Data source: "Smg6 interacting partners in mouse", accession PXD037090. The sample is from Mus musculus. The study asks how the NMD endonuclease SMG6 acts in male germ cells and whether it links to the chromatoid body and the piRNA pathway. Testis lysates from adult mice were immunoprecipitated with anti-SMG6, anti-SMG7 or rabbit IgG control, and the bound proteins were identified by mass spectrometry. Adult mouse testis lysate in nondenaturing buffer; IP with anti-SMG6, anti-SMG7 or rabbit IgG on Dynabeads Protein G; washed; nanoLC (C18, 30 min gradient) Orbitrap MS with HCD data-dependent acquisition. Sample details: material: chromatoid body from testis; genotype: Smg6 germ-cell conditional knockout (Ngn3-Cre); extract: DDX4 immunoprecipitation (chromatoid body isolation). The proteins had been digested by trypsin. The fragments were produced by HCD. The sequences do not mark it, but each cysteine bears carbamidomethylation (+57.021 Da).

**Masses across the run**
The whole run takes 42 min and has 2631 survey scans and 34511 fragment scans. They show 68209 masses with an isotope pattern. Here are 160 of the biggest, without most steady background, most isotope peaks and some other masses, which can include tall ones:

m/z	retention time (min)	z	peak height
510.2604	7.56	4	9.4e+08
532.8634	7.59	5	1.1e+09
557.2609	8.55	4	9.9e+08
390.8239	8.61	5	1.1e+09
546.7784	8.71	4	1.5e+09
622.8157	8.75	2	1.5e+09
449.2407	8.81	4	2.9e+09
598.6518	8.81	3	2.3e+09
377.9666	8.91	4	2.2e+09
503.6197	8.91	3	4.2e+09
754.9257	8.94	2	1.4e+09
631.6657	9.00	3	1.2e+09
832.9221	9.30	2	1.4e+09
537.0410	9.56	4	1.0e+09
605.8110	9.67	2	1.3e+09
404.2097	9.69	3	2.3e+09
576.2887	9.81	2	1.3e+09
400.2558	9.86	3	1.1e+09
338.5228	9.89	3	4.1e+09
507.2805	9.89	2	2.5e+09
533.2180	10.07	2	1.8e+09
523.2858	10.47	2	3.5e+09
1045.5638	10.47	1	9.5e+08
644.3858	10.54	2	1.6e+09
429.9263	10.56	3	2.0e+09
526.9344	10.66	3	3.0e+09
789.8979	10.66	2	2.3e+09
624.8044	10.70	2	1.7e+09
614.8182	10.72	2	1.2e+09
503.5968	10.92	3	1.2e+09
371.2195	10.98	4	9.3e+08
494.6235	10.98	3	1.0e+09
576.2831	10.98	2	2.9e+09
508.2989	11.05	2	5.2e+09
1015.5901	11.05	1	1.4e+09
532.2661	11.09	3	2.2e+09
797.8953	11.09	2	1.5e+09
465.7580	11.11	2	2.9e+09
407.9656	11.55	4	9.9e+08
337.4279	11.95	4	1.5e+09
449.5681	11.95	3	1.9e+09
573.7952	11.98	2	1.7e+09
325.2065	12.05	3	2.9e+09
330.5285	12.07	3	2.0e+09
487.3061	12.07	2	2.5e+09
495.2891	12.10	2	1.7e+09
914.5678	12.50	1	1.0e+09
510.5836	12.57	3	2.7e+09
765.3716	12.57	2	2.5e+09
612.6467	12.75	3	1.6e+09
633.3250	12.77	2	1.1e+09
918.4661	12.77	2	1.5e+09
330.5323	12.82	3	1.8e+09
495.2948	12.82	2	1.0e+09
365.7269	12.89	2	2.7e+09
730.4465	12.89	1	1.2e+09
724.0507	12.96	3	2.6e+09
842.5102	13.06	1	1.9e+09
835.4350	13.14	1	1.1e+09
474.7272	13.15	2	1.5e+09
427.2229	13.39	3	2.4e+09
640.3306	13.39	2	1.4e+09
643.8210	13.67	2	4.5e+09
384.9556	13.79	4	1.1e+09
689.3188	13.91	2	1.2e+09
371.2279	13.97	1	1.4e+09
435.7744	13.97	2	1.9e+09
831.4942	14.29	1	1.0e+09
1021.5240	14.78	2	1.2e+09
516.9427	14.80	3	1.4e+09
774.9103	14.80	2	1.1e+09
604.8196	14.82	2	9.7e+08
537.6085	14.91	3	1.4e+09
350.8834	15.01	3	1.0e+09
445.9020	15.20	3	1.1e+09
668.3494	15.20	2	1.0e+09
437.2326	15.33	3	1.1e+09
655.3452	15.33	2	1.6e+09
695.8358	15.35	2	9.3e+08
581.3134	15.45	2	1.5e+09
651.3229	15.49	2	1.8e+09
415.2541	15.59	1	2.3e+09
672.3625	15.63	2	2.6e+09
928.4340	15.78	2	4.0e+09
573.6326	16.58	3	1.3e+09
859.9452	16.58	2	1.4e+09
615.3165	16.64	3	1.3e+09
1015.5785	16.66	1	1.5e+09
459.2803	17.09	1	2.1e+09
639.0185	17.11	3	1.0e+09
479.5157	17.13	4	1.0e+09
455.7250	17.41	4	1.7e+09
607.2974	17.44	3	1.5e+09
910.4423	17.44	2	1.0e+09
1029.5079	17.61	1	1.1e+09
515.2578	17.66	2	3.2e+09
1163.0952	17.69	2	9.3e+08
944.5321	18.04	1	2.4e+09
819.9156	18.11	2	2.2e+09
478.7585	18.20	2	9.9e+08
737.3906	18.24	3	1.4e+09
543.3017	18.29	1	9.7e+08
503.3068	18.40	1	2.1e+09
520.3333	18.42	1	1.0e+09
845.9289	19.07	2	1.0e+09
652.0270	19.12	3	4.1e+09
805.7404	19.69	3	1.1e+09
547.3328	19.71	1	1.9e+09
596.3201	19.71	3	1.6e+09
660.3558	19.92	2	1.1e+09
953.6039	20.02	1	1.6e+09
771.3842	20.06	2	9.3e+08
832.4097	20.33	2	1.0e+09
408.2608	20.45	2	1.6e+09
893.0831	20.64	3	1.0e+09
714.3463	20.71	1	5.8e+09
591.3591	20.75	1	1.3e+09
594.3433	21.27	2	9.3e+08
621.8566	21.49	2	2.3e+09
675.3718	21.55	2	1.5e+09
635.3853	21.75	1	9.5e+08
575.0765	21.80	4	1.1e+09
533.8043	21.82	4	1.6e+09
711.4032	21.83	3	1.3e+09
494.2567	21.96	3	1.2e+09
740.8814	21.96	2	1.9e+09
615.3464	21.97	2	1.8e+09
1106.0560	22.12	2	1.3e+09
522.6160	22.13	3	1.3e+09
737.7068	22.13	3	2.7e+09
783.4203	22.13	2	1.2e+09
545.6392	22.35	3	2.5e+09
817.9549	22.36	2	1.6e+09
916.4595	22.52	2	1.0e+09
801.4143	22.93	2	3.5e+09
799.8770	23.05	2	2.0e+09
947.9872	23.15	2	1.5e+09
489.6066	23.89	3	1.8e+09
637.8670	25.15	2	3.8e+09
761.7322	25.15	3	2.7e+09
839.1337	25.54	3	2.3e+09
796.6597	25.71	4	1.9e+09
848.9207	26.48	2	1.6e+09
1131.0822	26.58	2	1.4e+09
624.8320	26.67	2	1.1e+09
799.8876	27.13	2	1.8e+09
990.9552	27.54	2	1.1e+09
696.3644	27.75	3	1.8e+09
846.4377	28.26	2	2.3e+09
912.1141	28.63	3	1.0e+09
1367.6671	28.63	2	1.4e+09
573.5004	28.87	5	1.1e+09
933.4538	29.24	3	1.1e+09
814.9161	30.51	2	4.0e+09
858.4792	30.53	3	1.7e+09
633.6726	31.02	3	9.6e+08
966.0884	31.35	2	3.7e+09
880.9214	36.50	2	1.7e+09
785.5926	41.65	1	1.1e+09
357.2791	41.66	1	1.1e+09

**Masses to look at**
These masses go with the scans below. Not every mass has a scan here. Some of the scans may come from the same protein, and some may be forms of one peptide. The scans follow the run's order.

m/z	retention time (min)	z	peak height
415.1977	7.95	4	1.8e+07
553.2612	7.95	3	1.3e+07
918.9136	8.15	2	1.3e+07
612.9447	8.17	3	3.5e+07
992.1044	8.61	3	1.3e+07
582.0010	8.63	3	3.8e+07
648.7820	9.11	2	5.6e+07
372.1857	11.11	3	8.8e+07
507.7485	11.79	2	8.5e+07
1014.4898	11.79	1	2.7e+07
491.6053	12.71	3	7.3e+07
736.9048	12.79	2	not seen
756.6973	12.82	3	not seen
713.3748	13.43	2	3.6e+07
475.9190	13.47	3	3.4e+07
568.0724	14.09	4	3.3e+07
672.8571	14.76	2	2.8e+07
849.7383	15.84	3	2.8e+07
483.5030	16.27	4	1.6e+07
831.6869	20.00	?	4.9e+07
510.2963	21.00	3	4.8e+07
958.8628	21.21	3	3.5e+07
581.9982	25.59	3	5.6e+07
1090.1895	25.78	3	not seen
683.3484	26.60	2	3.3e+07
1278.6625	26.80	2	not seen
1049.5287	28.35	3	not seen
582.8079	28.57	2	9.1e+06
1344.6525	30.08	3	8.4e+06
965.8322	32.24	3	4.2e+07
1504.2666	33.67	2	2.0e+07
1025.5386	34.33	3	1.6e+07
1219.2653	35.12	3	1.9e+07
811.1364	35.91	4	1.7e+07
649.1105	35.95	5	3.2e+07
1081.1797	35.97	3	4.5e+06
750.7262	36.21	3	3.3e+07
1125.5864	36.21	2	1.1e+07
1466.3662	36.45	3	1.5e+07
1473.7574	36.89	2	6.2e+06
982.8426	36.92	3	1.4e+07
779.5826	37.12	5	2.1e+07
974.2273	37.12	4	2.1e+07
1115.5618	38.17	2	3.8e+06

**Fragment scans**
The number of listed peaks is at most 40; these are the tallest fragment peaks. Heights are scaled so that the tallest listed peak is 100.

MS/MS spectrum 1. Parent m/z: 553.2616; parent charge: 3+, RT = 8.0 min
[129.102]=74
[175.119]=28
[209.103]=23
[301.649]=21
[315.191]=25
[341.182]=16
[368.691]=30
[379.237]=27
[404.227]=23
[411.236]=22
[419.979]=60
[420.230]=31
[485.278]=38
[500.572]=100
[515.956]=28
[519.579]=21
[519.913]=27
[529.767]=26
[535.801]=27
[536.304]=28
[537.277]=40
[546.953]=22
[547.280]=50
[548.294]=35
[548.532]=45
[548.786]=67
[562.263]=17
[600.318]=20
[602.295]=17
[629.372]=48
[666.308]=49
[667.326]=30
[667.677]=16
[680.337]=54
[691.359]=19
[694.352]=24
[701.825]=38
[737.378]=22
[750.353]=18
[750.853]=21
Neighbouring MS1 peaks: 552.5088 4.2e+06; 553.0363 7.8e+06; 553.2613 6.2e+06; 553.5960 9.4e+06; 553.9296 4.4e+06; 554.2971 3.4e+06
Fragment annotation: {"175.119": "y1", "602.295": "y6", "301.649": "y6^2", "666.308": "y12^2", "701.825": "y13^2", "750.353": "y14^2", "500.572": "y14^3", "519.579": "y15^3", "519.913": "y15^3+i", "750.853": "y14^2+i"}
Putative peptide: TGPAGSEYRHPGASDR
Reliability: 0.90
Not ruled out: none close
From: Pleiotropic regulator 1 (Plrg1, Q922V4)

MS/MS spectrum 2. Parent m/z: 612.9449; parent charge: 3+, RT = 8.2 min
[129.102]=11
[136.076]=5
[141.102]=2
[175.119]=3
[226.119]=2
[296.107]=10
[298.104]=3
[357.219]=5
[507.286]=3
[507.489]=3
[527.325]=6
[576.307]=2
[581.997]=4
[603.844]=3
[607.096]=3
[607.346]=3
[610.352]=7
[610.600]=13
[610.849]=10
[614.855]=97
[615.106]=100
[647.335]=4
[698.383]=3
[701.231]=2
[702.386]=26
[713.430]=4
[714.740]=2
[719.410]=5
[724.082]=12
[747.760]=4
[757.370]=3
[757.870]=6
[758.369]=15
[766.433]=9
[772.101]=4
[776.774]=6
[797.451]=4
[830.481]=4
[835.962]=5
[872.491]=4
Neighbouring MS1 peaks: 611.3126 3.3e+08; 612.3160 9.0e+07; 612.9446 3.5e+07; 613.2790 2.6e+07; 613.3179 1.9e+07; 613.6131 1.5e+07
Fragment annotation: {"757.370": "y13^2", "129.102": "y1-18", "296.107": "a2", "136.076": "imm Y"}
Putative peptide: CYPQENEDGQNVQKK
Reliability: 0.60
Not ruled out: none close
From: RING finger protein 17 (Rnf17, Q99MV7), if the peptide is right

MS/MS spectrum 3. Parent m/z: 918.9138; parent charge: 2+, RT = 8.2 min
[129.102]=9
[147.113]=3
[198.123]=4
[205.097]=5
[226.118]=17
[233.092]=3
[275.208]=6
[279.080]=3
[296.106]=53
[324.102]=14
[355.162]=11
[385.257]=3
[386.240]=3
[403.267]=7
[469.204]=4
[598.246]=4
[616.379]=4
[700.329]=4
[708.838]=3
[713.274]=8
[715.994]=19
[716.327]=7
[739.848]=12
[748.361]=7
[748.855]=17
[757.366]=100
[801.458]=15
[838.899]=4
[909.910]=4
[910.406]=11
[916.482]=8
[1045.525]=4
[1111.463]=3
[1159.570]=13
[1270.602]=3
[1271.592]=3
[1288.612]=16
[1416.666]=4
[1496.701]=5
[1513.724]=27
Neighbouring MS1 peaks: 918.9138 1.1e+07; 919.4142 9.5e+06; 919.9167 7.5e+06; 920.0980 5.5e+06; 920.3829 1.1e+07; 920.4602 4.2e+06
Fragment annotation: {"147.113": "y1", "275.208": "y2", "403.267": "y3", "616.379": "y5", "801.458": "y7", "916.482": "y8", "1045.525": "y9", "1159.570": "y10", "1288.612": "y11", "1416.666": "y12", "708.838": "y12^2", "1513.724": "y13", "757.366": "y13^2", "838.899": "y14^2", "324.102": "b2", "129.102": "y1-18", "385.257": "y3-18", "386.240": "y3-17", "1270.602": "y11-18", "1271.592": "y11-17", "700.329": "y12-17^2", "1496.701": "y13-17", "748.361": "y13-18^2", "748.855": "y13-17^2", "296.106": "a2", "909.910": "precursor-18^2", "910.406": "precursor-17^2", "198.123": "int(PQ-28)", "226.118": "int(PQ)", "355.162": "int(PQE)", "469.204": "int(PQEN)", "598.246": "int(PQENE)", "713.274": "int(PQENED)"}
Putative peptide: CYPQENEDGQNVQKK
Reliability: 0.99
Not ruled out: none close
From: RING finger protein 17 (Rnf17, Q99MV7)

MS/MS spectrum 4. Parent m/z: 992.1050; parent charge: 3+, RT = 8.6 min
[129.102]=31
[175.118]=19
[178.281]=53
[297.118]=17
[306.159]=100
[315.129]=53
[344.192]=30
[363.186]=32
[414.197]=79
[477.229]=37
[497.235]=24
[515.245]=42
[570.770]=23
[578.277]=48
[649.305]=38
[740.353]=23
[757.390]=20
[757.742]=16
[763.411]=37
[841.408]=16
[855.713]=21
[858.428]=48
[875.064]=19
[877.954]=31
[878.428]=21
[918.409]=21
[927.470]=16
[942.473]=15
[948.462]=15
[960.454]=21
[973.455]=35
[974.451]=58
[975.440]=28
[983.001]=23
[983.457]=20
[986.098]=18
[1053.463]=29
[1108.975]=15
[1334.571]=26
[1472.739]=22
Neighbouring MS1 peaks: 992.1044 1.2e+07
Fragment annotation: no ion series assigned
Putative peptide: no reliable match

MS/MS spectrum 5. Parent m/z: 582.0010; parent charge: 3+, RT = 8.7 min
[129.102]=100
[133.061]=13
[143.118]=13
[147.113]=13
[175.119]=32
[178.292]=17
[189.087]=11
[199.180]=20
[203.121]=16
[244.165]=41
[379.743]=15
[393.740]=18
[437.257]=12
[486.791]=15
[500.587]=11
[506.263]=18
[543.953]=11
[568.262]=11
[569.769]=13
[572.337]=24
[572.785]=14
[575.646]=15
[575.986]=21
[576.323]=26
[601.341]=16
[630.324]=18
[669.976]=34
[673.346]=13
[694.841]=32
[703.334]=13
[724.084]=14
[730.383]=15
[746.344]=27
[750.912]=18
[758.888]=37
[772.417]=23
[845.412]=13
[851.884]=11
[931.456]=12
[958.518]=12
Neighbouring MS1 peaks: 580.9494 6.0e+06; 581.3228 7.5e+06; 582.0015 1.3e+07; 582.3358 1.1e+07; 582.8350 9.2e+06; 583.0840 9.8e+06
Fragment annotation: {"147.113": "y1", "244.165": "y2", "673.346": "y6", "772.417": "y7", "958.518": "y9", "393.740": "b7^2", "437.257": "b8^2", "486.791": "b9^2", "750.912": "b14^2", "129.102": "y1-18", "143.118": "a2", "576.323": "precursor-17^3"}
Putative peptide: GLKRPPHSVVTQAEPK
Reliability: 0.90
Not ruled out: none close
From: Cytoskeleton-associated protein 2 (Ckap2, Q3V1H1)

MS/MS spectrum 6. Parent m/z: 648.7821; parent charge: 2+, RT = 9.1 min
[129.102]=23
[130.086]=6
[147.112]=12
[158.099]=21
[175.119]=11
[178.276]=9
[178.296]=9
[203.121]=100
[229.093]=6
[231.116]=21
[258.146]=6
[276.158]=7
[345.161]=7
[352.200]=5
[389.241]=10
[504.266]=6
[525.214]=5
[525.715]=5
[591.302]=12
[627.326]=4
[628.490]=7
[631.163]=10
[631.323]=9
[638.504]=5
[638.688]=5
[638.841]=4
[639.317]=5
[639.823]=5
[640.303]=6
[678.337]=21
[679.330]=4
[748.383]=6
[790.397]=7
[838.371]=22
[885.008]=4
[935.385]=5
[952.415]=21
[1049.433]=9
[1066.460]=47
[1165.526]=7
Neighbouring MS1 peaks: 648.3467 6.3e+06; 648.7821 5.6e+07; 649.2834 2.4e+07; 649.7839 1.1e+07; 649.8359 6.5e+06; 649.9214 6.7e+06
Fragment annotation: {"147.112": "y1", "276.158": "y2", "389.241": "y3", "504.266": "y4", "591.302": "y5", "678.337": "y6", "838.371": "y7", "952.415": "y8", "1066.460": "y9", "1165.526": "y10", "231.116": "b2", "345.161": "b3", "129.102": "y1-18", "130.086": "y1-17", "258.146": "y2-18", "935.385": "y8-17", "1049.433": "y9-17", "525.214": "y9-17^2", "203.121": "a2", "229.093": "int(NN)", "525.715": "y9-17^2+i"}
Putative peptide: MVNNCSSDLEK
Reliability: 0.99
Not ruled out: none close
From: RING finger protein 17 (Rnf17, Q99MV7)

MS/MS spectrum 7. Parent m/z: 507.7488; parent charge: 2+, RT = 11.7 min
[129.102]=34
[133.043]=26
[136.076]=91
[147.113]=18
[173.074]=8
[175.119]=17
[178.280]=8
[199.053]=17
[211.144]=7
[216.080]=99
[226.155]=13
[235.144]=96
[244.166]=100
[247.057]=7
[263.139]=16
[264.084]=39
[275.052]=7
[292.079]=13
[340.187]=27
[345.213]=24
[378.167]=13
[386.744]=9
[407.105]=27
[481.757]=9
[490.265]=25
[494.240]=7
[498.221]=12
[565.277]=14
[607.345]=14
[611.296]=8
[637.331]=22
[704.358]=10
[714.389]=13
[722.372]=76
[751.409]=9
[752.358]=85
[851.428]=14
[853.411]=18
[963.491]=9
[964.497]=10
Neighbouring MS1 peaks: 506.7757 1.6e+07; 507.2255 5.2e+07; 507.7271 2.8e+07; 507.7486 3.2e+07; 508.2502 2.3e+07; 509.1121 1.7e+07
Fragment annotation: {"147.113": "y1", "490.265": "y5", "637.331": "y6", "752.358": "y7", "851.428": "y8", "263.139": "b2", "378.167": "b3", "129.102": "y1-18", "235.144": "a2", "136.076": "imm Y"}
Putative peptide: YVDFGNTAK
Reliability: 0.99
Not ruled out: none close
From: RING finger protein 17 (Rnf17, Q99MV7)
Looks chimeric with: CMDVYTPK, 2+, precursor 507.23. Ions: y2 244.166, b2 292.079, y3 345.213, b3 407.105, y5 607.345, y6 722.372, y7 853.411

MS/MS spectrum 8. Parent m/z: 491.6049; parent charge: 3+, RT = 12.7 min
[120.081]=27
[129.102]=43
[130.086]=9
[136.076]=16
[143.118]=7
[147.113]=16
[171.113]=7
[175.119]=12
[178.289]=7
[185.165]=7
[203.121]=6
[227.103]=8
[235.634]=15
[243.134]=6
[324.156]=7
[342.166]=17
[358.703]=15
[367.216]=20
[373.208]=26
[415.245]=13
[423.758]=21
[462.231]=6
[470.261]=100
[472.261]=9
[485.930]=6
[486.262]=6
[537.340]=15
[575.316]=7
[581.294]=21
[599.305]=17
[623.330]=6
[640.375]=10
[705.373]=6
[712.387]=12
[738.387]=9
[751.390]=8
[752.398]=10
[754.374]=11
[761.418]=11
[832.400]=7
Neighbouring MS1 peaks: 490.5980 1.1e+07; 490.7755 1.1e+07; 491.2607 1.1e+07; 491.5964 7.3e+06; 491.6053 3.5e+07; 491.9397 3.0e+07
Fragment annotation: {"147.113": "y1", "373.208": "y3", "470.261": "y4", "235.634": "y4^2", "599.305": "y5", "712.387": "y6", "761.418": "b6", "129.102": "y1-18", "130.086": "y1-17", "581.294": "y5-18", "485.930": "precursor-17^3", "227.103": "int(EP)", "243.134": "int(LE)", "324.156": "int(EPP)", "120.081": "imm F", "486.262": "precursor-17^3+i"}
Putative peptide: KIKDEFLEPPEK
Reliability: 0.90
Not ruled out: none close
From: RING finger protein 17 (Rnf17, Q99MV7)

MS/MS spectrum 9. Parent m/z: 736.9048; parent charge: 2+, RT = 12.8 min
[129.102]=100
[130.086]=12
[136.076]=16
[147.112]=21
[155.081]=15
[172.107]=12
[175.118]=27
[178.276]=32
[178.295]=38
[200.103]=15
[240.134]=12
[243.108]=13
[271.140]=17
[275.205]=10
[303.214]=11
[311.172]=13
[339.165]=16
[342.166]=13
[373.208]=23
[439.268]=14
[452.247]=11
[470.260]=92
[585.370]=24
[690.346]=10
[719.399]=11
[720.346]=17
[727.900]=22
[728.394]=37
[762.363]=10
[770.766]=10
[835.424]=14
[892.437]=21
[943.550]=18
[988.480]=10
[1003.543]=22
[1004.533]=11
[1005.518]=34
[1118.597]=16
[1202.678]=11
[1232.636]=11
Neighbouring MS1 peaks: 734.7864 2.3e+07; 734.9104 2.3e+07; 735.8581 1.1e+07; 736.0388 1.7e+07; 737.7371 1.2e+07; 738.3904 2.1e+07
Same neutral mass as scan 8, at another charge and at about the same time. The peaks in common include scan 8's y1, y3 and y4.
Fragment annotation: {"147.112": "y1", "373.208": "y3", "470.260": "y4", "1003.543": "b8", "129.102": "y1-18", "130.086": "y1-17", "452.247": "y4-18", "727.900": "precursor-18^2", "728.394": "precursor-17^2"}
Putative peptide: KIKDEFLEPPEK
Reliability: 0.90
Not ruled out: none close
From: RING finger protein 17 (Rnf17, Q99MV7)

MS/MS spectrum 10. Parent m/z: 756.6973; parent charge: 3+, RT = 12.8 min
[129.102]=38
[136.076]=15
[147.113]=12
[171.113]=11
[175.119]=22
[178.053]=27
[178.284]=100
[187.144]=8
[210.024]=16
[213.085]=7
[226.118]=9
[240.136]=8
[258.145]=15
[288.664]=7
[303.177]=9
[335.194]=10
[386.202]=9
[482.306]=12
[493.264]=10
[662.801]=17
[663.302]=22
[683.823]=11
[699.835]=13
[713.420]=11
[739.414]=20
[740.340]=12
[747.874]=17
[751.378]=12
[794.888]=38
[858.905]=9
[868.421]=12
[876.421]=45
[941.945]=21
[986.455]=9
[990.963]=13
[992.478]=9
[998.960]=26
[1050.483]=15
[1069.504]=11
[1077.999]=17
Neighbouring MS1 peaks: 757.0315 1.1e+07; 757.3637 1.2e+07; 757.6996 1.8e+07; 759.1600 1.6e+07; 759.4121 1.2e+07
Fragment annotation: {"147.113": "y1", "335.194": "y3", "493.264": "y5", "751.378": "y14^2", "794.888": "y15^2", "876.421": "y16^2", "941.945": "y17^2", "998.960": "y18^2", "1077.999": "y20^2", "171.113": "b2", "386.202": "b4", "129.102": "y1-18", "136.076": "imm Y"}
Putative peptide: LGTNMYSASRPVETHMSATSK
Reliability: 0.99
Not ruled out: none close
From: Protein OSCP1 (Oscp1, Q8BHW2)

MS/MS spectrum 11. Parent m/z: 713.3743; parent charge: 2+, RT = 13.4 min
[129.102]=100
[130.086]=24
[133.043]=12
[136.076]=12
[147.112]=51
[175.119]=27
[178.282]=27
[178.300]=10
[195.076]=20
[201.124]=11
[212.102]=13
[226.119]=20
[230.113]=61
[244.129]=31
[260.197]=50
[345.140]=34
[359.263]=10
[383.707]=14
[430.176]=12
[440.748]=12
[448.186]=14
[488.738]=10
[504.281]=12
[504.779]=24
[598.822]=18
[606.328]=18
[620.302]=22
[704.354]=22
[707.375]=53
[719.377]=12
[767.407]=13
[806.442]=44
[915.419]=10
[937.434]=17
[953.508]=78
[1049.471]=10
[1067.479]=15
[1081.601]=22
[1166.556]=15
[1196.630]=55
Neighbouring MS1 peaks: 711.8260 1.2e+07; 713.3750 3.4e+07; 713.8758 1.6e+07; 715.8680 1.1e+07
Fragment annotation: {"147.112": "y1", "260.197": "y2", "359.263": "y3", "606.328": "y5", "707.375": "y6", "806.442": "y7", "953.508": "y8", "1081.601": "y9", "1196.630": "y10", "598.822": "y10^2", "230.113": "b2", "345.140": "b3", "620.302": "b5", "719.377": "b6", "1067.479": "b9", "1166.556": "b10", "129.102": "y1-18", "130.086": "y1-17", "212.102": "b2-18", "1049.471": "b9-18", "201.124": "int(VT)", "244.129": "int(DK)", "448.186": "int(VTCS)", "133.043": "imm C(cam)"}
Putative peptide: TQDKFVTCSVIK
Reliability: 0.99
Not ruled out: none close
From: RING finger protein 17 (Rnf17, Q99MV7)

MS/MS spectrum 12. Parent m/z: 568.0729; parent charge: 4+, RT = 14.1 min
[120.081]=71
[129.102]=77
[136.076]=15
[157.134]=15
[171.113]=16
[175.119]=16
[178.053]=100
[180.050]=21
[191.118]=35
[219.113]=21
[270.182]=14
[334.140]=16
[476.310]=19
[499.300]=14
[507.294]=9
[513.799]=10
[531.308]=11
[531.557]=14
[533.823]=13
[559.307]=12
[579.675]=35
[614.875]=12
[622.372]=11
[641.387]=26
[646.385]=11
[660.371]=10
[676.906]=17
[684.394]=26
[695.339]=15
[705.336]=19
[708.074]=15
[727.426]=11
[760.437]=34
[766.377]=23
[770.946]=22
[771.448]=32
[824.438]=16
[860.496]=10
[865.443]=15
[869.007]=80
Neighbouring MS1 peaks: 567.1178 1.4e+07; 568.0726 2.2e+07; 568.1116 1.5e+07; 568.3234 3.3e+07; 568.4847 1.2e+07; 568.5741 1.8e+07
Fragment annotation: {"175.119": "y1", "476.310": "y8^2", "533.823": "y9^2", "641.387": "y11^2", "676.906": "y12^2", "727.426": "y13^2", "770.946": "y14^2", "869.007": "y16^2", "579.675": "y16^3", "622.372": "y17^3", "684.394": "y19^3", "708.074": "y20^3", "531.308": "y20^4", "219.113": "b2", "334.140": "b3", "860.496": "y16-17^2", "191.118": "a2", "120.081": "imm F", "531.557": "y20^4+i", "771.448": "y14^2+i"}
Putative peptide: FADAKPVSTASKDTLVRPPIR
Reliability: 0.99
Not ruled out: none close
From: Cytoskeleton-associated protein 2 (Ckap2, Q3V1H1)

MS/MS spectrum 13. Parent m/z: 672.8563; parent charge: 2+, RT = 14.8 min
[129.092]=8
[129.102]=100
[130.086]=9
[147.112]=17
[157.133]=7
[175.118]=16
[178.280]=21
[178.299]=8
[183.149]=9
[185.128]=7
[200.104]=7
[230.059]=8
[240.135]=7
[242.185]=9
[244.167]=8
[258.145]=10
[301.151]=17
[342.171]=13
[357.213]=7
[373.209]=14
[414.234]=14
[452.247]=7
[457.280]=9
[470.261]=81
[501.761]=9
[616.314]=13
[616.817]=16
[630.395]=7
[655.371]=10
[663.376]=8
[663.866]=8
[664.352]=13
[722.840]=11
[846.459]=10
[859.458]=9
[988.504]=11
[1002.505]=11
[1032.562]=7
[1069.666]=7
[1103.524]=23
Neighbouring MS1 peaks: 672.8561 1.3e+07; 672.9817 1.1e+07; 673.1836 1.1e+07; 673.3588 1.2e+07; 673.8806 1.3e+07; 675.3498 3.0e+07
Against scan 8, this peptide measures about 128.09 Da lighter. Recurring here: that scan's y1, y3 and y4.
Fragment annotation: {"147.112": "y1", "373.209": "y3", "470.261": "y4", "859.458": "y7", "988.504": "y8", "1103.524": "y9", "616.314": "y10^2", "242.185": "b2", "357.213": "b3", "129.102": "y1-18", "130.086": "y1-17", "258.145": "y2-18", "452.247": "y4-18", "616.817": "y10^2+i"}
Putative peptide: IKDEFLEPPEK
Reliability: 0.99
Not ruled out: none close
From: RING finger protein 17 (Rnf17, Q99MV7)

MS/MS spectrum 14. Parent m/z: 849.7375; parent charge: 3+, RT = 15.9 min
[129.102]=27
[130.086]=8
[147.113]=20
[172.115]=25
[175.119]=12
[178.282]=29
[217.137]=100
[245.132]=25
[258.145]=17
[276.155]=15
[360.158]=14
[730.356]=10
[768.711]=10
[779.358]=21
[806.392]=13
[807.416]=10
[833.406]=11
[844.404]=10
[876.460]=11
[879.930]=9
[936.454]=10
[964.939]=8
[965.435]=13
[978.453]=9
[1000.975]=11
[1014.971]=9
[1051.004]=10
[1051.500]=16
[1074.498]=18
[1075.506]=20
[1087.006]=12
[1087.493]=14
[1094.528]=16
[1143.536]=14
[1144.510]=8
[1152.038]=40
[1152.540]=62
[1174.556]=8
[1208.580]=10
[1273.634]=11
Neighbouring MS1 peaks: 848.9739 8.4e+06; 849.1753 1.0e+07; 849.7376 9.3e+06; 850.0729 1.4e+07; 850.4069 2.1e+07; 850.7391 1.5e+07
Fragment annotation: {"147.113": "y1", "276.155": "y2", "876.460": "y8", "936.454": "y16^2", "1051.004": "y18^2", "1094.528": "y19^2", "1152.038": "y20^2", "1208.580": "y21^2", "245.132": "b2", "360.158": "b3", "1087.006": "b19^2", "129.102": "y1-18", "130.086": "y1-17", "258.145": "y2-18", "806.392": "y14-17^2", "1143.536": "y20-17^2", "978.453": "b17-17^2", "217.137": "a2", "1051.500": "y18^2+i", "1152.540": "y20^2+i"}
Putative peptide: MLDSTQDQTRQETHSLTEAVEK
Reliability: 0.90
Not ruled out: none close
From: RING finger protein 17 (Rnf17, Q99MV7)

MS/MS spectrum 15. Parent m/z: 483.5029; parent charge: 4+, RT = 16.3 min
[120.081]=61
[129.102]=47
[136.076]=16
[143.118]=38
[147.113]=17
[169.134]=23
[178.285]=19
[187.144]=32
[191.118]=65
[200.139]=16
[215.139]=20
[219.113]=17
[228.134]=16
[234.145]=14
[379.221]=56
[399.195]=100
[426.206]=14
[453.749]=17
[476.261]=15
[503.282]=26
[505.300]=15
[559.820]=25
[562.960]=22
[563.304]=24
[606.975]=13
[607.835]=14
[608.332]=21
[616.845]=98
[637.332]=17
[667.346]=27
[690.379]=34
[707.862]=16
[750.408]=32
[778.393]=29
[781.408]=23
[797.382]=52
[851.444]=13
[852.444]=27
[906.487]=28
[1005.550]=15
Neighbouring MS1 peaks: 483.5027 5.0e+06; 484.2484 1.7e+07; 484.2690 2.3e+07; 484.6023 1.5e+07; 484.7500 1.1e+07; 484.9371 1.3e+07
Fragment annotation: {"476.261": "y4", "562.960": "y16^3", "778.393": "y14-17^2", "120.081": "imm F"}
Putative peptide: LMGGMEIKKPSGPEPGFR
Reliability: 0.60
Not ruled out: none close
From: Protein OSCP1 (Oscp1, Q8BHW2), if the peptide is right

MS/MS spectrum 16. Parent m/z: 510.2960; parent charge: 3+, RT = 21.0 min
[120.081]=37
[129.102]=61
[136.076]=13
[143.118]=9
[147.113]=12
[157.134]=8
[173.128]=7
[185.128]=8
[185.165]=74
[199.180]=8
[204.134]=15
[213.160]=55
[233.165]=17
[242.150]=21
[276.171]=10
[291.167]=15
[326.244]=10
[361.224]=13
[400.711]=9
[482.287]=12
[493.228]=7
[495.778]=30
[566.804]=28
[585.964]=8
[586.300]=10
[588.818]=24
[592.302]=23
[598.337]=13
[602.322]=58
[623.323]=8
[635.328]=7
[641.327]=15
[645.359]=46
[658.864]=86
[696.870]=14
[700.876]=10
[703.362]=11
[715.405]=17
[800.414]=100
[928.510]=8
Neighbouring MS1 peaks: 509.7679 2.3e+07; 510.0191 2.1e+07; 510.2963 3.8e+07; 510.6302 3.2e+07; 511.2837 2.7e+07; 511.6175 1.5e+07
Fragment annotation: {"147.113": "y1", "204.134": "y2", "291.167": "y3", "493.228": "y5", "703.362": "y7", "800.414": "y8", "400.711": "y8^2", "928.510": "y9", "566.804": "y11^2", "602.322": "y12^2", "658.864": "y13^2", "715.405": "y14^2", "213.160": "b2", "326.244": "b3", "129.102": "y1-18", "185.165": "a2", "157.134": "int(LA-28)", "185.128": "int(LA)", "242.150": "int(LAG)", "276.171": "int(FK)", "120.081": "imm F"}
Putative peptide: VLLAGFKPPLSDSGK
Reliability: 0.99
Not ruled out: none close
From: RING finger protein 17 (Rnf17, Q99MV7)

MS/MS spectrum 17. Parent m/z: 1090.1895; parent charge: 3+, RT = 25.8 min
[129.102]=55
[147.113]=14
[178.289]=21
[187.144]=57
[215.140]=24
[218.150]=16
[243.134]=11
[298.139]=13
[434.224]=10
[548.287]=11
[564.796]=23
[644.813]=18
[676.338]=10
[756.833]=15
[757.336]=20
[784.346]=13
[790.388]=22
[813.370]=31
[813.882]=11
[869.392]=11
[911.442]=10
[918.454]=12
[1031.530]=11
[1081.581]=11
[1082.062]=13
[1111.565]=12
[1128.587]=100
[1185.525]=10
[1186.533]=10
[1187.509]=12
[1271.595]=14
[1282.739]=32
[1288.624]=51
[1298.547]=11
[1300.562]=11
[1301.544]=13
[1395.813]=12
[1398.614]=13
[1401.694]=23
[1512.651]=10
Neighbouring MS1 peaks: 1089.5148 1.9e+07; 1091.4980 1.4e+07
Fragment annotation: {"147.113": "y1", "218.150": "y2", "548.287": "y5", "676.338": "y6", "790.388": "y7", "918.454": "y8", "1031.530": "y9", "1128.587": "y10", "564.796": "y10^2", "1288.624": "y11", "644.813": "y11^2", "1401.694": "y12", "215.140": "b2", "911.442": "b7", "1398.614": "b12", "1512.651": "b13", "756.833": "b13^2", "813.370": "b14^2", "129.102": "y1-18", "1111.565": "y10-17", "1271.595": "y11-17", "187.144": "a2", "243.134": "int(IE)", "757.336": "b13^2+i"}
Putative peptide: TIEEFYKGEDGENLEILCPLQNQACVAK
Reliability: 0.99
Not ruled out: none close
From: RING finger protein 17 (Rnf17, Q99MV7)

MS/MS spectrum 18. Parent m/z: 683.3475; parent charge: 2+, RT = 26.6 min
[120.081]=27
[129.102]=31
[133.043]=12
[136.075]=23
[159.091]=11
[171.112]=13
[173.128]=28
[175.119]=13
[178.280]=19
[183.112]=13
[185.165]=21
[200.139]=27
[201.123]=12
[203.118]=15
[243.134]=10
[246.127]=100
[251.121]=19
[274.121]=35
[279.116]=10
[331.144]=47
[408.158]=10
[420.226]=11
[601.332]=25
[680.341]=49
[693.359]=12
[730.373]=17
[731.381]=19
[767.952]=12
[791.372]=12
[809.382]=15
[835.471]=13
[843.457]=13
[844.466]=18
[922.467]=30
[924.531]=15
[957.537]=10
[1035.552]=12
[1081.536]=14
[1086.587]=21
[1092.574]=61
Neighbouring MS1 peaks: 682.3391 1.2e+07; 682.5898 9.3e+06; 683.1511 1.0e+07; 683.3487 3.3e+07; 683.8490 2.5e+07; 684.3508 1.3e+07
Fragment annotation: {"420.226": "y3", "680.341": "y5", "809.382": "y6", "922.467": "y7", "1035.552": "y8", "1092.574": "y9", "274.121": "b2", "331.144": "b3", "129.102": "y1-18", "791.372": "y6-18", "133.043": "a1", "246.127": "a2", "171.112": "int(LG)", "243.134": "int(LE)", "136.075": "imm Y", "159.091": "imm W"}
Putative peptide: CLGLLEPYSWK
Reliability: 0.99
Not ruled out: none close
From: RING finger protein 17 (Rnf17, Q99MV7)

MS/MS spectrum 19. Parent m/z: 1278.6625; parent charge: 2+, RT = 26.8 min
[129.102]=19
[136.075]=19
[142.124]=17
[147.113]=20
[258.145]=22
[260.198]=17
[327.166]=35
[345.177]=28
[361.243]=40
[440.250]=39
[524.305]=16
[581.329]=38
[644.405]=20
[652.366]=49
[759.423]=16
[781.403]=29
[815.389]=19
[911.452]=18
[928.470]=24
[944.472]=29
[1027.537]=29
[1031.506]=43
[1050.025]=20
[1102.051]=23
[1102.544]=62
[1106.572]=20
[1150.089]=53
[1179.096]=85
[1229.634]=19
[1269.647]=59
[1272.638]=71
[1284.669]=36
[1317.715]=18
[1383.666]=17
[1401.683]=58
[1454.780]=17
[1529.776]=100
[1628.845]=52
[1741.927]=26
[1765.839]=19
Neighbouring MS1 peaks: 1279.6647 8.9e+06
Fragment annotation: {"147.113": "y1", "260.198": "y2", "361.243": "y3", "524.305": "y4", "581.329": "y5", "652.366": "y6", "781.403": "y7", "944.472": "y8", "1031.506": "y9", "1102.544": "y10", "1272.638": "y12", "1401.683": "y13", "1529.776": "y14", "1628.845": "y15", "1741.927": "y16", "1050.025": "y19^2", "1106.572": "y20^2", "1150.089": "y21^2", "258.145": "b3", "345.177": "b4", "815.389": "b8", "928.470": "b9", "1027.537": "b10", "1284.669": "b12", "1454.780": "b14", "129.102": "y1-18", "1383.666": "y13-18", "327.166": "b4-18", "440.250": "b5-18", "911.452": "b9-17", "1269.647": "precursor-18^2", "136.075": "imm Y"}
Putative peptide: SAVSINDQLVKEGLASYEAGYTLK
Reliability: 0.99
Not ruled out: none close
From: RING finger protein 17 (Rnf17, Q99MV7)

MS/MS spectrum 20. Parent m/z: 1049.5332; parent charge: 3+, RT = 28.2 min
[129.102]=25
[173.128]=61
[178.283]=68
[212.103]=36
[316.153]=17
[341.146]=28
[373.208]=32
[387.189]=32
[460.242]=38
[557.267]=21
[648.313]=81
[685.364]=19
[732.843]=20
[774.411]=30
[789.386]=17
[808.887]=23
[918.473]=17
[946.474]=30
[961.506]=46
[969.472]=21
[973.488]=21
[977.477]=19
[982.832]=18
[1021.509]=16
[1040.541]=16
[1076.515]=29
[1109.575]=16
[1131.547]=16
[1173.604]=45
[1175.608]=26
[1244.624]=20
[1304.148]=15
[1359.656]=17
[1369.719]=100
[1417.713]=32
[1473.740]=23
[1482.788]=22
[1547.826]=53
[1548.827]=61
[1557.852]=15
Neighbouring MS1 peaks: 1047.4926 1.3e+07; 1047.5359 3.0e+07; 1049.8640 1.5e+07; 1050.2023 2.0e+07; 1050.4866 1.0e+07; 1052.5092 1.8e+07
Fragment annotation: {"373.208": "y3", "460.242": "y4", "946.474": "y8", "1173.604": "y10", "1369.719": "y12", "685.364": "y12^2", "1482.788": "y13", "1473.740": "y25^2", "982.832": "y25^3", "129.102": "y1-18", "173.128": "a2", "341.146": "int(PNE)"}
Putative peptide: SLPNENFQSLYNKELPVNICNVISPEK
Reliability: 0.90
Not ruled out: none close
From: RING finger protein 17 (Rnf17, Q99MV7)
Looks chimeric with: RDNYVPEVSALDQEIIEVDPDTKEMLK, 3+, precursor 1049.52. Ions: b5 648.313, y8 961.506, b10 1131.547, y10 1175.608, b11 1244.624, b12 1359.656

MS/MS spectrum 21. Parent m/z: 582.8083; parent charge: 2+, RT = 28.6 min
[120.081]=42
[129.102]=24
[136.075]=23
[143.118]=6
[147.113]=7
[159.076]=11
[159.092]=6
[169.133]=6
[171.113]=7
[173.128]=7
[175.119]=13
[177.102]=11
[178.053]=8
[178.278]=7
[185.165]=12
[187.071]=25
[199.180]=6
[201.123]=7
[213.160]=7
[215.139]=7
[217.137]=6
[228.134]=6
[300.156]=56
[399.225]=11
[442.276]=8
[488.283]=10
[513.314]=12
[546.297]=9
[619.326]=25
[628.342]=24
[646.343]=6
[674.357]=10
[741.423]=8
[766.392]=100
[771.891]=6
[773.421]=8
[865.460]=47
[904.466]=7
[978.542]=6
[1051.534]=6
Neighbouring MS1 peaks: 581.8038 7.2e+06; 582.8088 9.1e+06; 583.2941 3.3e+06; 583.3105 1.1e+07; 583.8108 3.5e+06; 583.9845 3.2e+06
Fragment annotation: {"175.119": "y1", "488.283": "y4", "619.326": "y5", "766.392": "y6", "865.460": "y7", "978.542": "y8", "187.071": "b2", "300.156": "b3", "399.225": "b4", "546.297": "b5", "159.076": "a2", "185.165": "int(LV-28)", "213.160": "int(LV)", "120.081": "imm F"}
Putative peptide: DALVFMELAR
Reliability: 0.99
Not ruled out: none close
From: RING finger protein 17 (Rnf17, Q99MV7)

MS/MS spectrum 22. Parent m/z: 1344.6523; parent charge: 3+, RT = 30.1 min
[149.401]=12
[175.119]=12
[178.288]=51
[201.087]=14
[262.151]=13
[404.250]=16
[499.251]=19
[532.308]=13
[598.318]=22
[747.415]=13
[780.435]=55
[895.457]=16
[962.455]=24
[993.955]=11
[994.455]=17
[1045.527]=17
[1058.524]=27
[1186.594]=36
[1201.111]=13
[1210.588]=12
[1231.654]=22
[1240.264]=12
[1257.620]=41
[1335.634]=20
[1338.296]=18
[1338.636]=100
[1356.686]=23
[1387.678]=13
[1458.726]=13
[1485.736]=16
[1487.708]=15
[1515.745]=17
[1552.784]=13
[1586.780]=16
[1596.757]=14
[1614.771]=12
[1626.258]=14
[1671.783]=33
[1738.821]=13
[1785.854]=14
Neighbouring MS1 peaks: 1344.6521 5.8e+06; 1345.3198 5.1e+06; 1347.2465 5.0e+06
Fragment annotation: {"175.119": "y1", "262.151": "y2", "747.415": "y6", "1231.654": "y10", "1596.757": "y26^2", "1356.686": "y23-17^2", "1338.296": "precursor-17^3", "1338.636": "precursor-17^3+i"}
Putative peptide: LDDYAFLYNWDNEPKEDTTLQNLPMKQPFQLSR picked at isotope +2
Reliability: 0.55
Not ruled out: none close
From: Acrosomal protein KIAA1210 (Kiaa1210, E9Q0C6), if the peptide is right

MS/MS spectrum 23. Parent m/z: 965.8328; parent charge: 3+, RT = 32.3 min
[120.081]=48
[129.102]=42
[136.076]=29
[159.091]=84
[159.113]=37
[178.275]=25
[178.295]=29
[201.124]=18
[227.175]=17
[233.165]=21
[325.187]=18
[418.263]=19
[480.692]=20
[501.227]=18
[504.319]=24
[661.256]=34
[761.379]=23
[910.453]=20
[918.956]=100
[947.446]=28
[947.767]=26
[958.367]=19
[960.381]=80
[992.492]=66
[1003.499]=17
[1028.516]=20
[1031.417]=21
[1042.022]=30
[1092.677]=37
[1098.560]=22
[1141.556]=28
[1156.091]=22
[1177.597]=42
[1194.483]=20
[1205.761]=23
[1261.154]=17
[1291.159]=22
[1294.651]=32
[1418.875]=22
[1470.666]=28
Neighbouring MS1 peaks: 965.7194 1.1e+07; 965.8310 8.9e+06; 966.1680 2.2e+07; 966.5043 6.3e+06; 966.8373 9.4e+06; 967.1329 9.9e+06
Fragment annotation: {"418.263": "y4", "918.956": "y18^2", "992.492": "y19^2", "1042.022": "y20^2", "1098.560": "y21^2", "129.102": "y1-18", "201.124": "y4-17^2", "910.453": "y18-17^2", "233.165": "a2", "325.187": "int(PIN)", "120.081": "imm F"}
Putative peptide: LFDPINLVFPPGGRNPPSSDELDGITK
Reliability: 0.60
Not ruled out: none close
From: Conserved oligomeric Golgi complex subunit 5 (Cog5, Q8C0L8), if the peptide is right

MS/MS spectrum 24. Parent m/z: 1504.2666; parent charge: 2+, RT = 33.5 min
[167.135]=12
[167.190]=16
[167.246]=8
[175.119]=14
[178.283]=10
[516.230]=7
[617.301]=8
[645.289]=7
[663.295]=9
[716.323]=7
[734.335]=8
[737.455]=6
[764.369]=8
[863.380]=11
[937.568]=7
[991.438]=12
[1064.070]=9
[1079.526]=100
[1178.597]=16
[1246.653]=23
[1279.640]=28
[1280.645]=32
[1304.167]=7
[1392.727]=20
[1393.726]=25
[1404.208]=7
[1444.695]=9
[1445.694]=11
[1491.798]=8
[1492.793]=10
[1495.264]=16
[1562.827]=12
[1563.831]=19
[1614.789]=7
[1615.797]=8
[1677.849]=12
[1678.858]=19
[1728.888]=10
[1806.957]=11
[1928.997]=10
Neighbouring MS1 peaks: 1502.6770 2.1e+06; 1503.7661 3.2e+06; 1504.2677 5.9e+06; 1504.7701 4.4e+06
Fragment annotation: no ion series assigned
Putative peptide: not identified
Part of the spectrum fits: SLAEDFAEQPIKDAVITVPAFFNQAER, 2+, precursor 1503.77. Ions: y1 175.119, b5 516.230, y5 617.301, b6 663.295, b7 734.335, y6 764.369, b8 863.380, b9 991.438, y9 1079.526, y10 1178.597, y11 1279.640, y12 1392.727, b13 1444.695, y13 1491.798, y14 1562.827, y15 1677.849

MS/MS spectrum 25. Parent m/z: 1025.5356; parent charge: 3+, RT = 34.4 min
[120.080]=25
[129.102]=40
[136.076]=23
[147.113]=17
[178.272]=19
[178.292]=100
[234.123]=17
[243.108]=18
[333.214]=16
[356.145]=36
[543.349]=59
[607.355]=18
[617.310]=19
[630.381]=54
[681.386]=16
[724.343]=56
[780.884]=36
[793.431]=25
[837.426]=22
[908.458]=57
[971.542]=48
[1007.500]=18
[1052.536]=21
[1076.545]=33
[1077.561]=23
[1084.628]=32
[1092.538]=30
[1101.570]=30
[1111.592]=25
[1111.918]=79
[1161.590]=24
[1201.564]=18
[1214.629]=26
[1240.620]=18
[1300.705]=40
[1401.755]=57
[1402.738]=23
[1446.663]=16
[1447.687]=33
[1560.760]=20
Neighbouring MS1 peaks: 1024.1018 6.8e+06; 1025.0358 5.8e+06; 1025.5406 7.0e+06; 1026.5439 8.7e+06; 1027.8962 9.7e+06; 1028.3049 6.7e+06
Fragment annotation: {"147.113": "y1", "333.214": "y3", "543.349": "y5", "630.381": "y6", "971.542": "y9", "1084.628": "y10", "1300.705": "y12", "1401.755": "y13", "607.355": "b5", "793.431": "b6", "908.458": "b7", "1092.538": "b9", "1447.687": "b12", "724.343": "b12^2", "1560.760": "b13", "780.884": "b13^2", "837.426": "b14^2", "1052.536": "b18^2", "129.102": "y1-18", "356.145": "int(PEE)"}
Putative peptide: KHLEVWDPSPEEIITSEINNLSPLSVK
Reliability: 0.99
Not ruled out: none close
From: RING finger protein 17 (Rnf17, Q99MV7)

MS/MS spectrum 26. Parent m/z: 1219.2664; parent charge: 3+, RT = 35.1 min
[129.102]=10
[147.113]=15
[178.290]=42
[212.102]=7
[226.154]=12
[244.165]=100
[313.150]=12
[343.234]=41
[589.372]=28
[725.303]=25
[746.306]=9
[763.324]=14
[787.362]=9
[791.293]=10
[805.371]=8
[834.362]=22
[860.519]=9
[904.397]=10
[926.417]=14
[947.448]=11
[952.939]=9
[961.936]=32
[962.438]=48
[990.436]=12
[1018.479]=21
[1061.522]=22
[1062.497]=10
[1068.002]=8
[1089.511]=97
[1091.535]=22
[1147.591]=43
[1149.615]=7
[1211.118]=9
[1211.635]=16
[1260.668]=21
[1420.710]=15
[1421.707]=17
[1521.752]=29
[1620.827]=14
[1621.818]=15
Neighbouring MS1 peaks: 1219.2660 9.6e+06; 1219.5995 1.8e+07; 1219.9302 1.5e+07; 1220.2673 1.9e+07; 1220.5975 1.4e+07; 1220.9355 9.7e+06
Fragment annotation: {"147.113": "y1", "244.165": "y2", "343.234": "y3", "589.372": "y5", "860.519": "y8", "1147.591": "y11", "1260.668": "y12", "1420.710": "y13", "1521.752": "y14", "1620.827": "y15", "725.303": "b6", "990.436": "b9", "1089.511": "b10", "926.417": "b17^2", "961.936": "b18^2", "1018.479": "b19^2", "1068.002": "b20^2", "129.102": "y1-18", "226.154": "y2-18", "952.939": "b18-18^2", "1061.522": "a10", "212.102": "int(PN)", "313.150": "int(PNT)", "962.438": "b18^2+i", "1421.707": "y13+i", "1621.818": "y15+i"}
Putative peptide: STGCYRPPAVPNTSSFEAIVTCIGDDGTIFVVPK
Reliability: 0.90
Not ruled out: none close
From: RING finger protein 17 (Rnf17, Q99MV7)

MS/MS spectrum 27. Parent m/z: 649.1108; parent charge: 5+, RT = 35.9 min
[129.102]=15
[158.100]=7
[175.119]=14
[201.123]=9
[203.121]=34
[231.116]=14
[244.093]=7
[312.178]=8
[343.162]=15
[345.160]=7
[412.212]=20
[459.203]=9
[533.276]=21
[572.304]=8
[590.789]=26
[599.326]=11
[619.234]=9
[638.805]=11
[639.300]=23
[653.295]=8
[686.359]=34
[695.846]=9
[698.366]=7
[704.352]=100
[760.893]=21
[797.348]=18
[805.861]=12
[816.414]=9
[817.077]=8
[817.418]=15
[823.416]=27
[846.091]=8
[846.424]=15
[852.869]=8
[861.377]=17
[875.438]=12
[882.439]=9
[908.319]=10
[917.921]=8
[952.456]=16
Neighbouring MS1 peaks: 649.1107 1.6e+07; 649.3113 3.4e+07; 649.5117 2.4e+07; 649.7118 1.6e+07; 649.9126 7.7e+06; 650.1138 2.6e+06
Fragment annotation: {"175.119": "y1", "312.178": "y2", "599.326": "y5", "686.359": "y6", "823.416": "y7", "412.212": "y7^2", "952.456": "y8", "533.276": "y9^2", "590.789": "y10^2", "704.352": "y12^2", "760.893": "y13^2", "882.439": "y15^2", "817.077": "y21^3", "846.091": "y22^3", "231.116": "b2", "345.160": "b3", "459.203": "b4", "619.234": "b5", "908.319": "b8", "797.348": "b14^2", "861.377": "b15^2", "917.921": "b16^2", "638.805": "y11-18^2", "639.300": "y11-17^2", "695.846": "y12-17^2", "816.414": "y14-17^2", "852.869": "b15-17^2", "203.121": "a2", "201.123": "int(TV)", "244.093": "int(DQ)", "343.162": "int(VDQ)", "817.418": "y21^3+i", "846.424": "y22^3+i"}
Putative peptide: MVNNCSSDLEKTVDQLINDLEHSSSIHR
Reliability: 0.99
Not ruled out: none close
From: RING finger protein 17 (Rnf17, Q99MV7)

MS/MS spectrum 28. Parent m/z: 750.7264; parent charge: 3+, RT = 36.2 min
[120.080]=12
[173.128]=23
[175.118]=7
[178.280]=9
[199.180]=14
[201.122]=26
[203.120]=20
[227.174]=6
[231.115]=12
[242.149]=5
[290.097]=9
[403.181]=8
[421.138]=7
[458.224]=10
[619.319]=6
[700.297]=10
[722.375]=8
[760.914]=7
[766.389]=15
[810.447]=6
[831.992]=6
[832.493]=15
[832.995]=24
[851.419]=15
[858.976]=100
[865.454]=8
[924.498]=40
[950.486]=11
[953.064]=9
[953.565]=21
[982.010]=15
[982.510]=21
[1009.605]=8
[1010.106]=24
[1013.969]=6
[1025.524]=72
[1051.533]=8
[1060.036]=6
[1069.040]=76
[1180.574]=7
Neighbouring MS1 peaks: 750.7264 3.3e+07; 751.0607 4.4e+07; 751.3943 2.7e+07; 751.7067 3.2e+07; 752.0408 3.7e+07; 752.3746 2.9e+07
Compared with scan 21, this peptide measures about 1085.56 Da heavier. Recurring here: that scan's y1, y5, y6 and y7.
Fragment annotation: {"175.118": "y1", "619.319": "y5", "766.389": "y6", "865.454": "y7", "760.914": "y13^2", "810.447": "y14^2", "858.976": "y15^2", "924.498": "y16^2", "982.010": "y17^2", "1025.524": "y18^2", "1069.040": "y19^2", "201.122": "b2", "403.181": "b4", "1060.036": "y19-18^2", "173.128": "a2", "290.097": "int(SSD)", "421.138": "int(SSDM)", "120.080": "imm F", "982.510": "y17^2+i"}
Putative peptide: ISSDMPVSLRDALVFMELAR
Reliability: 0.99
Not ruled out: none close
From: RING finger protein 17 (Rnf17, Q99MV7)
Looks chimeric with: LIPEMDQVFTEVEMTTLEK, 3+, precursor 751.71. Ions: b2 227.174, y6 722.375, y7 851.419, y8 950.486, y10 1180.574

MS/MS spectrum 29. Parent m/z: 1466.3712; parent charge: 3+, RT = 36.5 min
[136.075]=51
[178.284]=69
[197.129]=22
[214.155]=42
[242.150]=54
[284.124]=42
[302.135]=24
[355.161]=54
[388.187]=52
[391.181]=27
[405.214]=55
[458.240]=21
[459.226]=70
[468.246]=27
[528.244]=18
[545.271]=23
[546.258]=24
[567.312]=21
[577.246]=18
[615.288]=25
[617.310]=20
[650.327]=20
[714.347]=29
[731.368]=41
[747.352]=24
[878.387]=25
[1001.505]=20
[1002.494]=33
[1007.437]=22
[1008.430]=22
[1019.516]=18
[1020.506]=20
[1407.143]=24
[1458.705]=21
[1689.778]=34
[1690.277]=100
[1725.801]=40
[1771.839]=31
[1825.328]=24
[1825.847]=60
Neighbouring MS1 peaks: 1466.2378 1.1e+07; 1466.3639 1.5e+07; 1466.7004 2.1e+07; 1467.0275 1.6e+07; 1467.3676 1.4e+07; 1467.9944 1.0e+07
Fragment annotation: {"391.181": "y3", "577.246": "y5", "747.352": "y7", "878.387": "y8", "1007.437": "y9", "1689.778": "y29^2", "242.150": "b2", "405.214": "b3", "1019.516": "b10", "388.187": "b3-17", "458.240": "b4-18", "459.226": "b4-17", "545.271": "b5-18", "546.258": "b5-17", "731.368": "b7-18", "1001.505": "b10-18", "1002.494": "b10-17", "214.155": "a2", "197.129": "int(PV)", "355.161": "int(PEQ)", "468.246": "int(PEQI)", "567.312": "int(PEQIV)", "136.075": "imm Y", "1690.277": "y29^2+i"}
Putative peptide: QLYASSVAQAPEQIVTLYEDEQYPVHMSLVEMGLADKDE
Reliability: 0.60
Not ruled out: none close
From: RING finger protein 17 (Rnf17, Q99MV7), if the peptide is right

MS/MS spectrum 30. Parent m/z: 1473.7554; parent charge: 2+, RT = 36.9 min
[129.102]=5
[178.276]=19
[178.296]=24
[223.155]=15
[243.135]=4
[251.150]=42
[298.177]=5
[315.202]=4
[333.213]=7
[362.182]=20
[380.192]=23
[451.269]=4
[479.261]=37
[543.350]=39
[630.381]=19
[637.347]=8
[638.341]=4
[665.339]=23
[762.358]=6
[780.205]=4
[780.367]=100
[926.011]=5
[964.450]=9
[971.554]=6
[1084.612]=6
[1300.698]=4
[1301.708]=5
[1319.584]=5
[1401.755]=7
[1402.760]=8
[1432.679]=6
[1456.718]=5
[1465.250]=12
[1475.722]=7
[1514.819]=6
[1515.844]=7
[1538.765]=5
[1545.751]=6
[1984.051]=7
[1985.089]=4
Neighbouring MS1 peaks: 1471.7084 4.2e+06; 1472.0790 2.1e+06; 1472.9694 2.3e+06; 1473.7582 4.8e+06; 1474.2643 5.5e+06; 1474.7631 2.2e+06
Against scan 25, this peptide measures about 128.09 Da lighter. The peaks in common include that scan's y3, y5, y6, y9, y12 and y13. Moved by the same mass: that scan's b5 to 479.261 (b4 here), b6 to 665.339 (b5 here), b7 to 780.367 (b6 here), b9 to 964.450 (b8 here), b12 to 1319.584 (b11 here).
Fragment annotation: {"333.213": "y3", "543.350": "y5", "630.381": "y6", "971.554": "y9", "1300.698": "y12", "1401.755": "y13", "251.150": "b2", "380.192": "b3", "479.261": "b4", "665.339": "b5", "780.367": "b6", "964.450": "b8", "1319.584": "b11", "1432.679": "b12", "1545.751": "b13", "129.102": "y1-18", "315.202": "y3-18", "362.182": "b3-18", "762.358": "b6-18", "223.155": "a2", "451.269": "a4", "637.347": "a5", "1465.250": "precursor-17^2", "243.135": "int(LE)", "298.177": "int(LSP)", "1301.708": "y12+i", "1402.760": "y13+i"}
Putative peptide: HLEVWDPSPEEIITSEINNLSPLSVK
Reliability: 0.99
Not ruled out: none close
From: RING finger protein 17 (Rnf17, Q99MV7)

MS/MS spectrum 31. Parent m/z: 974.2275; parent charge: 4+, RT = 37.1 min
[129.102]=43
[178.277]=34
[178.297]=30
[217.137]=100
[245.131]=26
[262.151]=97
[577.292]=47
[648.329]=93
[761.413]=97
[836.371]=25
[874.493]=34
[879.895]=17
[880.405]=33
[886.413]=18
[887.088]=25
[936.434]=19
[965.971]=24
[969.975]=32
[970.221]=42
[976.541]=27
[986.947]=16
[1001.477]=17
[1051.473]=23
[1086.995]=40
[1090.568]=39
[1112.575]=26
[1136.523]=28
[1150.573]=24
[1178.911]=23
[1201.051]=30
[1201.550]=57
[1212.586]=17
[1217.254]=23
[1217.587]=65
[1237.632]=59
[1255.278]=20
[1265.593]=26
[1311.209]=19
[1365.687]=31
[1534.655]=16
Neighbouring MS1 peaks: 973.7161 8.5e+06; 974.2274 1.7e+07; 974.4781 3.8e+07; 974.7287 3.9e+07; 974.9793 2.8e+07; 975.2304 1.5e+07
Fragment annotation: {"262.151": "y2", "577.292": "y5", "648.329": "y6", "761.413": "y7", "874.493": "y8", "1090.568": "y10", "1237.632": "y11", "1365.687": "y12", "1178.911": "y31^3", "1217.254": "y32^3", "245.131": "b2", "1534.655": "b13", "836.371": "b14^2", "879.895": "b15^2", "936.434": "b16^2", "986.947": "b17^2", "1051.473": "b18^2", "1086.995": "b19^2", "1136.523": "b20^2", "1201.051": "b21^2", "886.413": "b23^3", "217.137": "a2", "969.975": "precursor-17^4", "880.405": "b15^2+i", "970.221": "precursor-17^4+i", "1201.550": "b21^2+i", "1217.587": "y32^3+i"}
Putative peptide: MLDSTQDQTRQETHSLTEAVEKQFDTLLASLDSR
Reliability: 0.99
Not ruled out: none close
From: RING finger protein 17 (Rnf17, Q99MV7)

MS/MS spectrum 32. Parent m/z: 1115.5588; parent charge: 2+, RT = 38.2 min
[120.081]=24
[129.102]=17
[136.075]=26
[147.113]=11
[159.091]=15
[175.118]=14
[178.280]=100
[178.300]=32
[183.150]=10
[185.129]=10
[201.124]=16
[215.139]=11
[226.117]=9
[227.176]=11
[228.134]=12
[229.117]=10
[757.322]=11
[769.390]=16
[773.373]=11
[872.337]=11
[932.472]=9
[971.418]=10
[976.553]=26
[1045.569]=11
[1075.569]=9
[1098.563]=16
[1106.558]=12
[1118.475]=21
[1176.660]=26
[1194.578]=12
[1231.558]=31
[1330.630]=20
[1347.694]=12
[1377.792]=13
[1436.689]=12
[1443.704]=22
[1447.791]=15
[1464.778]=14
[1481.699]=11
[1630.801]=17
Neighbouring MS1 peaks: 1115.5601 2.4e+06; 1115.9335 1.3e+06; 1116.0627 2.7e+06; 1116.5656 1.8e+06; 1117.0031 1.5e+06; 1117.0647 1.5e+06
Fragment annotation: {"147.113": "y1", "757.322": "y6", "872.337": "y7", "971.418": "y8", "1118.475": "y9", "1231.558": "y10", "1330.630": "y11", "1443.704": "y12", "129.102": "y1-18", "769.390": "b7-18", "1106.558": "precursor-18^2", "120.081": "imm F", "136.075": "imm Y"}
Putative peptide: EFNPLSVLVLFVDYGCTEK
Reliability: 0.90
Not ruled out: none close
From: RING finger protein 17 (Rnf17, Q99MV7)

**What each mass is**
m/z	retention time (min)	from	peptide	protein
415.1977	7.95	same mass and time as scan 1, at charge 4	TGPAGSEYRHPGASDR	Plrg1
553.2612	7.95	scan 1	TGPAGSEYRHPGASDR	Plrg1
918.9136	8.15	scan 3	CYPQENEDGQNVQKK	Rnf17
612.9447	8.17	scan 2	CYPQENEDGQNVQKK (uncertain)	Rnf17, if the peptide is right
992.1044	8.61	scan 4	unknown	-
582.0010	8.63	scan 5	GLKRPPHSVVTQAEPK	Ckap2
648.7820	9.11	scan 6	MVNNCSSDLEK	Rnf17
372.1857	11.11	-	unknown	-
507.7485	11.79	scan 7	YVDFGNTAK	Rnf17
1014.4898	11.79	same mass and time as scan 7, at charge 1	YVDFGNTAK	Rnf17
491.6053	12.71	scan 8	KIKDEFLEPPEK	Rnf17
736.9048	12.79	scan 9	KIKDEFLEPPEK	Rnf17
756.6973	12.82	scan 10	LGTNMYSASRPVETHMSATSK	Oscp1
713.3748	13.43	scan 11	TQDKFVTCSVIK	Rnf17
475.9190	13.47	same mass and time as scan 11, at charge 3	TQDKFVTCSVIK	Rnf17
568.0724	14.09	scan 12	FADAKPVSTASKDTLVRPPIR	Ckap2
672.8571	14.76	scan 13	IKDEFLEPPEK	Rnf17
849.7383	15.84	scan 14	MLDSTQDQTRQETHSLTEAVEK	Rnf17
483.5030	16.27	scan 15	LMGGMEIKKPSGPEPGFR (uncertain)	Oscp1, if the peptide is right
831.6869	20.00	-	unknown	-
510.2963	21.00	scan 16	VLLAGFKPPLSDSGK	Rnf17
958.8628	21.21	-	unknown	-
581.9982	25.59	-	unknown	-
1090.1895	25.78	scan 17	TIEEFYKGEDGENLEILCPLQNQACVAK	Rnf17
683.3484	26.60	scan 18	CLGLLEPYSWK	Rnf17
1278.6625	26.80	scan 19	SAVSINDQLVKEGLASYEAGYTLK	Rnf17
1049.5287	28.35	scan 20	SLPNENFQSLYNKELPVNICNVISPEK	Rnf17
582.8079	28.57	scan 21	DALVFMELAR	Rnf17
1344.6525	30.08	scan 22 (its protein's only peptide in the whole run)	LDDYAFLYNWDNEPKEDTTLQNLPMKQPFQLSR picked at isotope +2 (uncertain)	Kiaa1210, if the peptide is right (rests on one peptide)
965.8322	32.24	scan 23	LFDPINLVFPPGGRNPPSSDELDGITK (uncertain)	Cog5, if the peptide is right
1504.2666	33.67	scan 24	unknown	-
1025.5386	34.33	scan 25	KHLEVWDPSPEEIITSEINNLSPLSVK	Rnf17
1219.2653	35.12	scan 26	STGCYRPPAVPNTSSFEAIVTCIGDDGTIFVVPK	Rnf17
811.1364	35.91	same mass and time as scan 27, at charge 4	MVNNCSSDLEKTVDQLINDLEHSSSIHR	Rnf17
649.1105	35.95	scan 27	MVNNCSSDLEKTVDQLINDLEHSSSIHR	Rnf17
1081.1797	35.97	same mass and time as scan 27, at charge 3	MVNNCSSDLEKTVDQLINDLEHSSSIHR	Rnf17
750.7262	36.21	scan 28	ISSDMPVSLRDALVFMELAR	Rnf17
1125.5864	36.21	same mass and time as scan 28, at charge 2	ISSDMPVSLRDALVFMELAR	Rnf17
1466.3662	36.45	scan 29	QLYASSVAQAPEQIVTLYEDEQYPVHMSLVEMGLADKDE (uncertain)	Rnf17, if the peptide is right
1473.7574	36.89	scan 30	HLEVWDPSPEEIITSEINNLSPLSVK	Rnf17
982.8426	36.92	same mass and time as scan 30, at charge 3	HLEVWDPSPEEIITSEINNLSPLSVK	Rnf17
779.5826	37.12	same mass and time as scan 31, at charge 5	MLDSTQDQTRQETHSLTEAVEKQFDTLLASLDSR	Rnf17
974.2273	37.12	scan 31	MLDSTQDQTRQETHSLTEAVEKQFDTLLASLDSR	Rnf17
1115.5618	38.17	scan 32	EFNPLSVLVLFVDYGCTEK	Rnf17

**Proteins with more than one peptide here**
- Scans 3, 6, 7, 8, 9, 11, 13, 14, 16, 17, 18, 19, 20, 21, 25, 26, 27, 28, 30, 31 and 32: 20 peptides of RING finger protein 17 (Rnf17, Q99MV7). These scans cover residues 104-131, 166-199, 308-322, 656-675, 734-761, 785-793, 801-812, 841-852, 872-895, 900-953, 1186-1219, 1238-1248, 1522-1540 and 1563-1577 of its 1640 residues. Scans 2 and 29 may belong here too.
- Scans 5 and 12: 2 peptides of Cytoskeleton-associated protein 2 (Ckap2, Q3V1H1). These scans cover residues 235-255 and 370-385 of its 664 residues.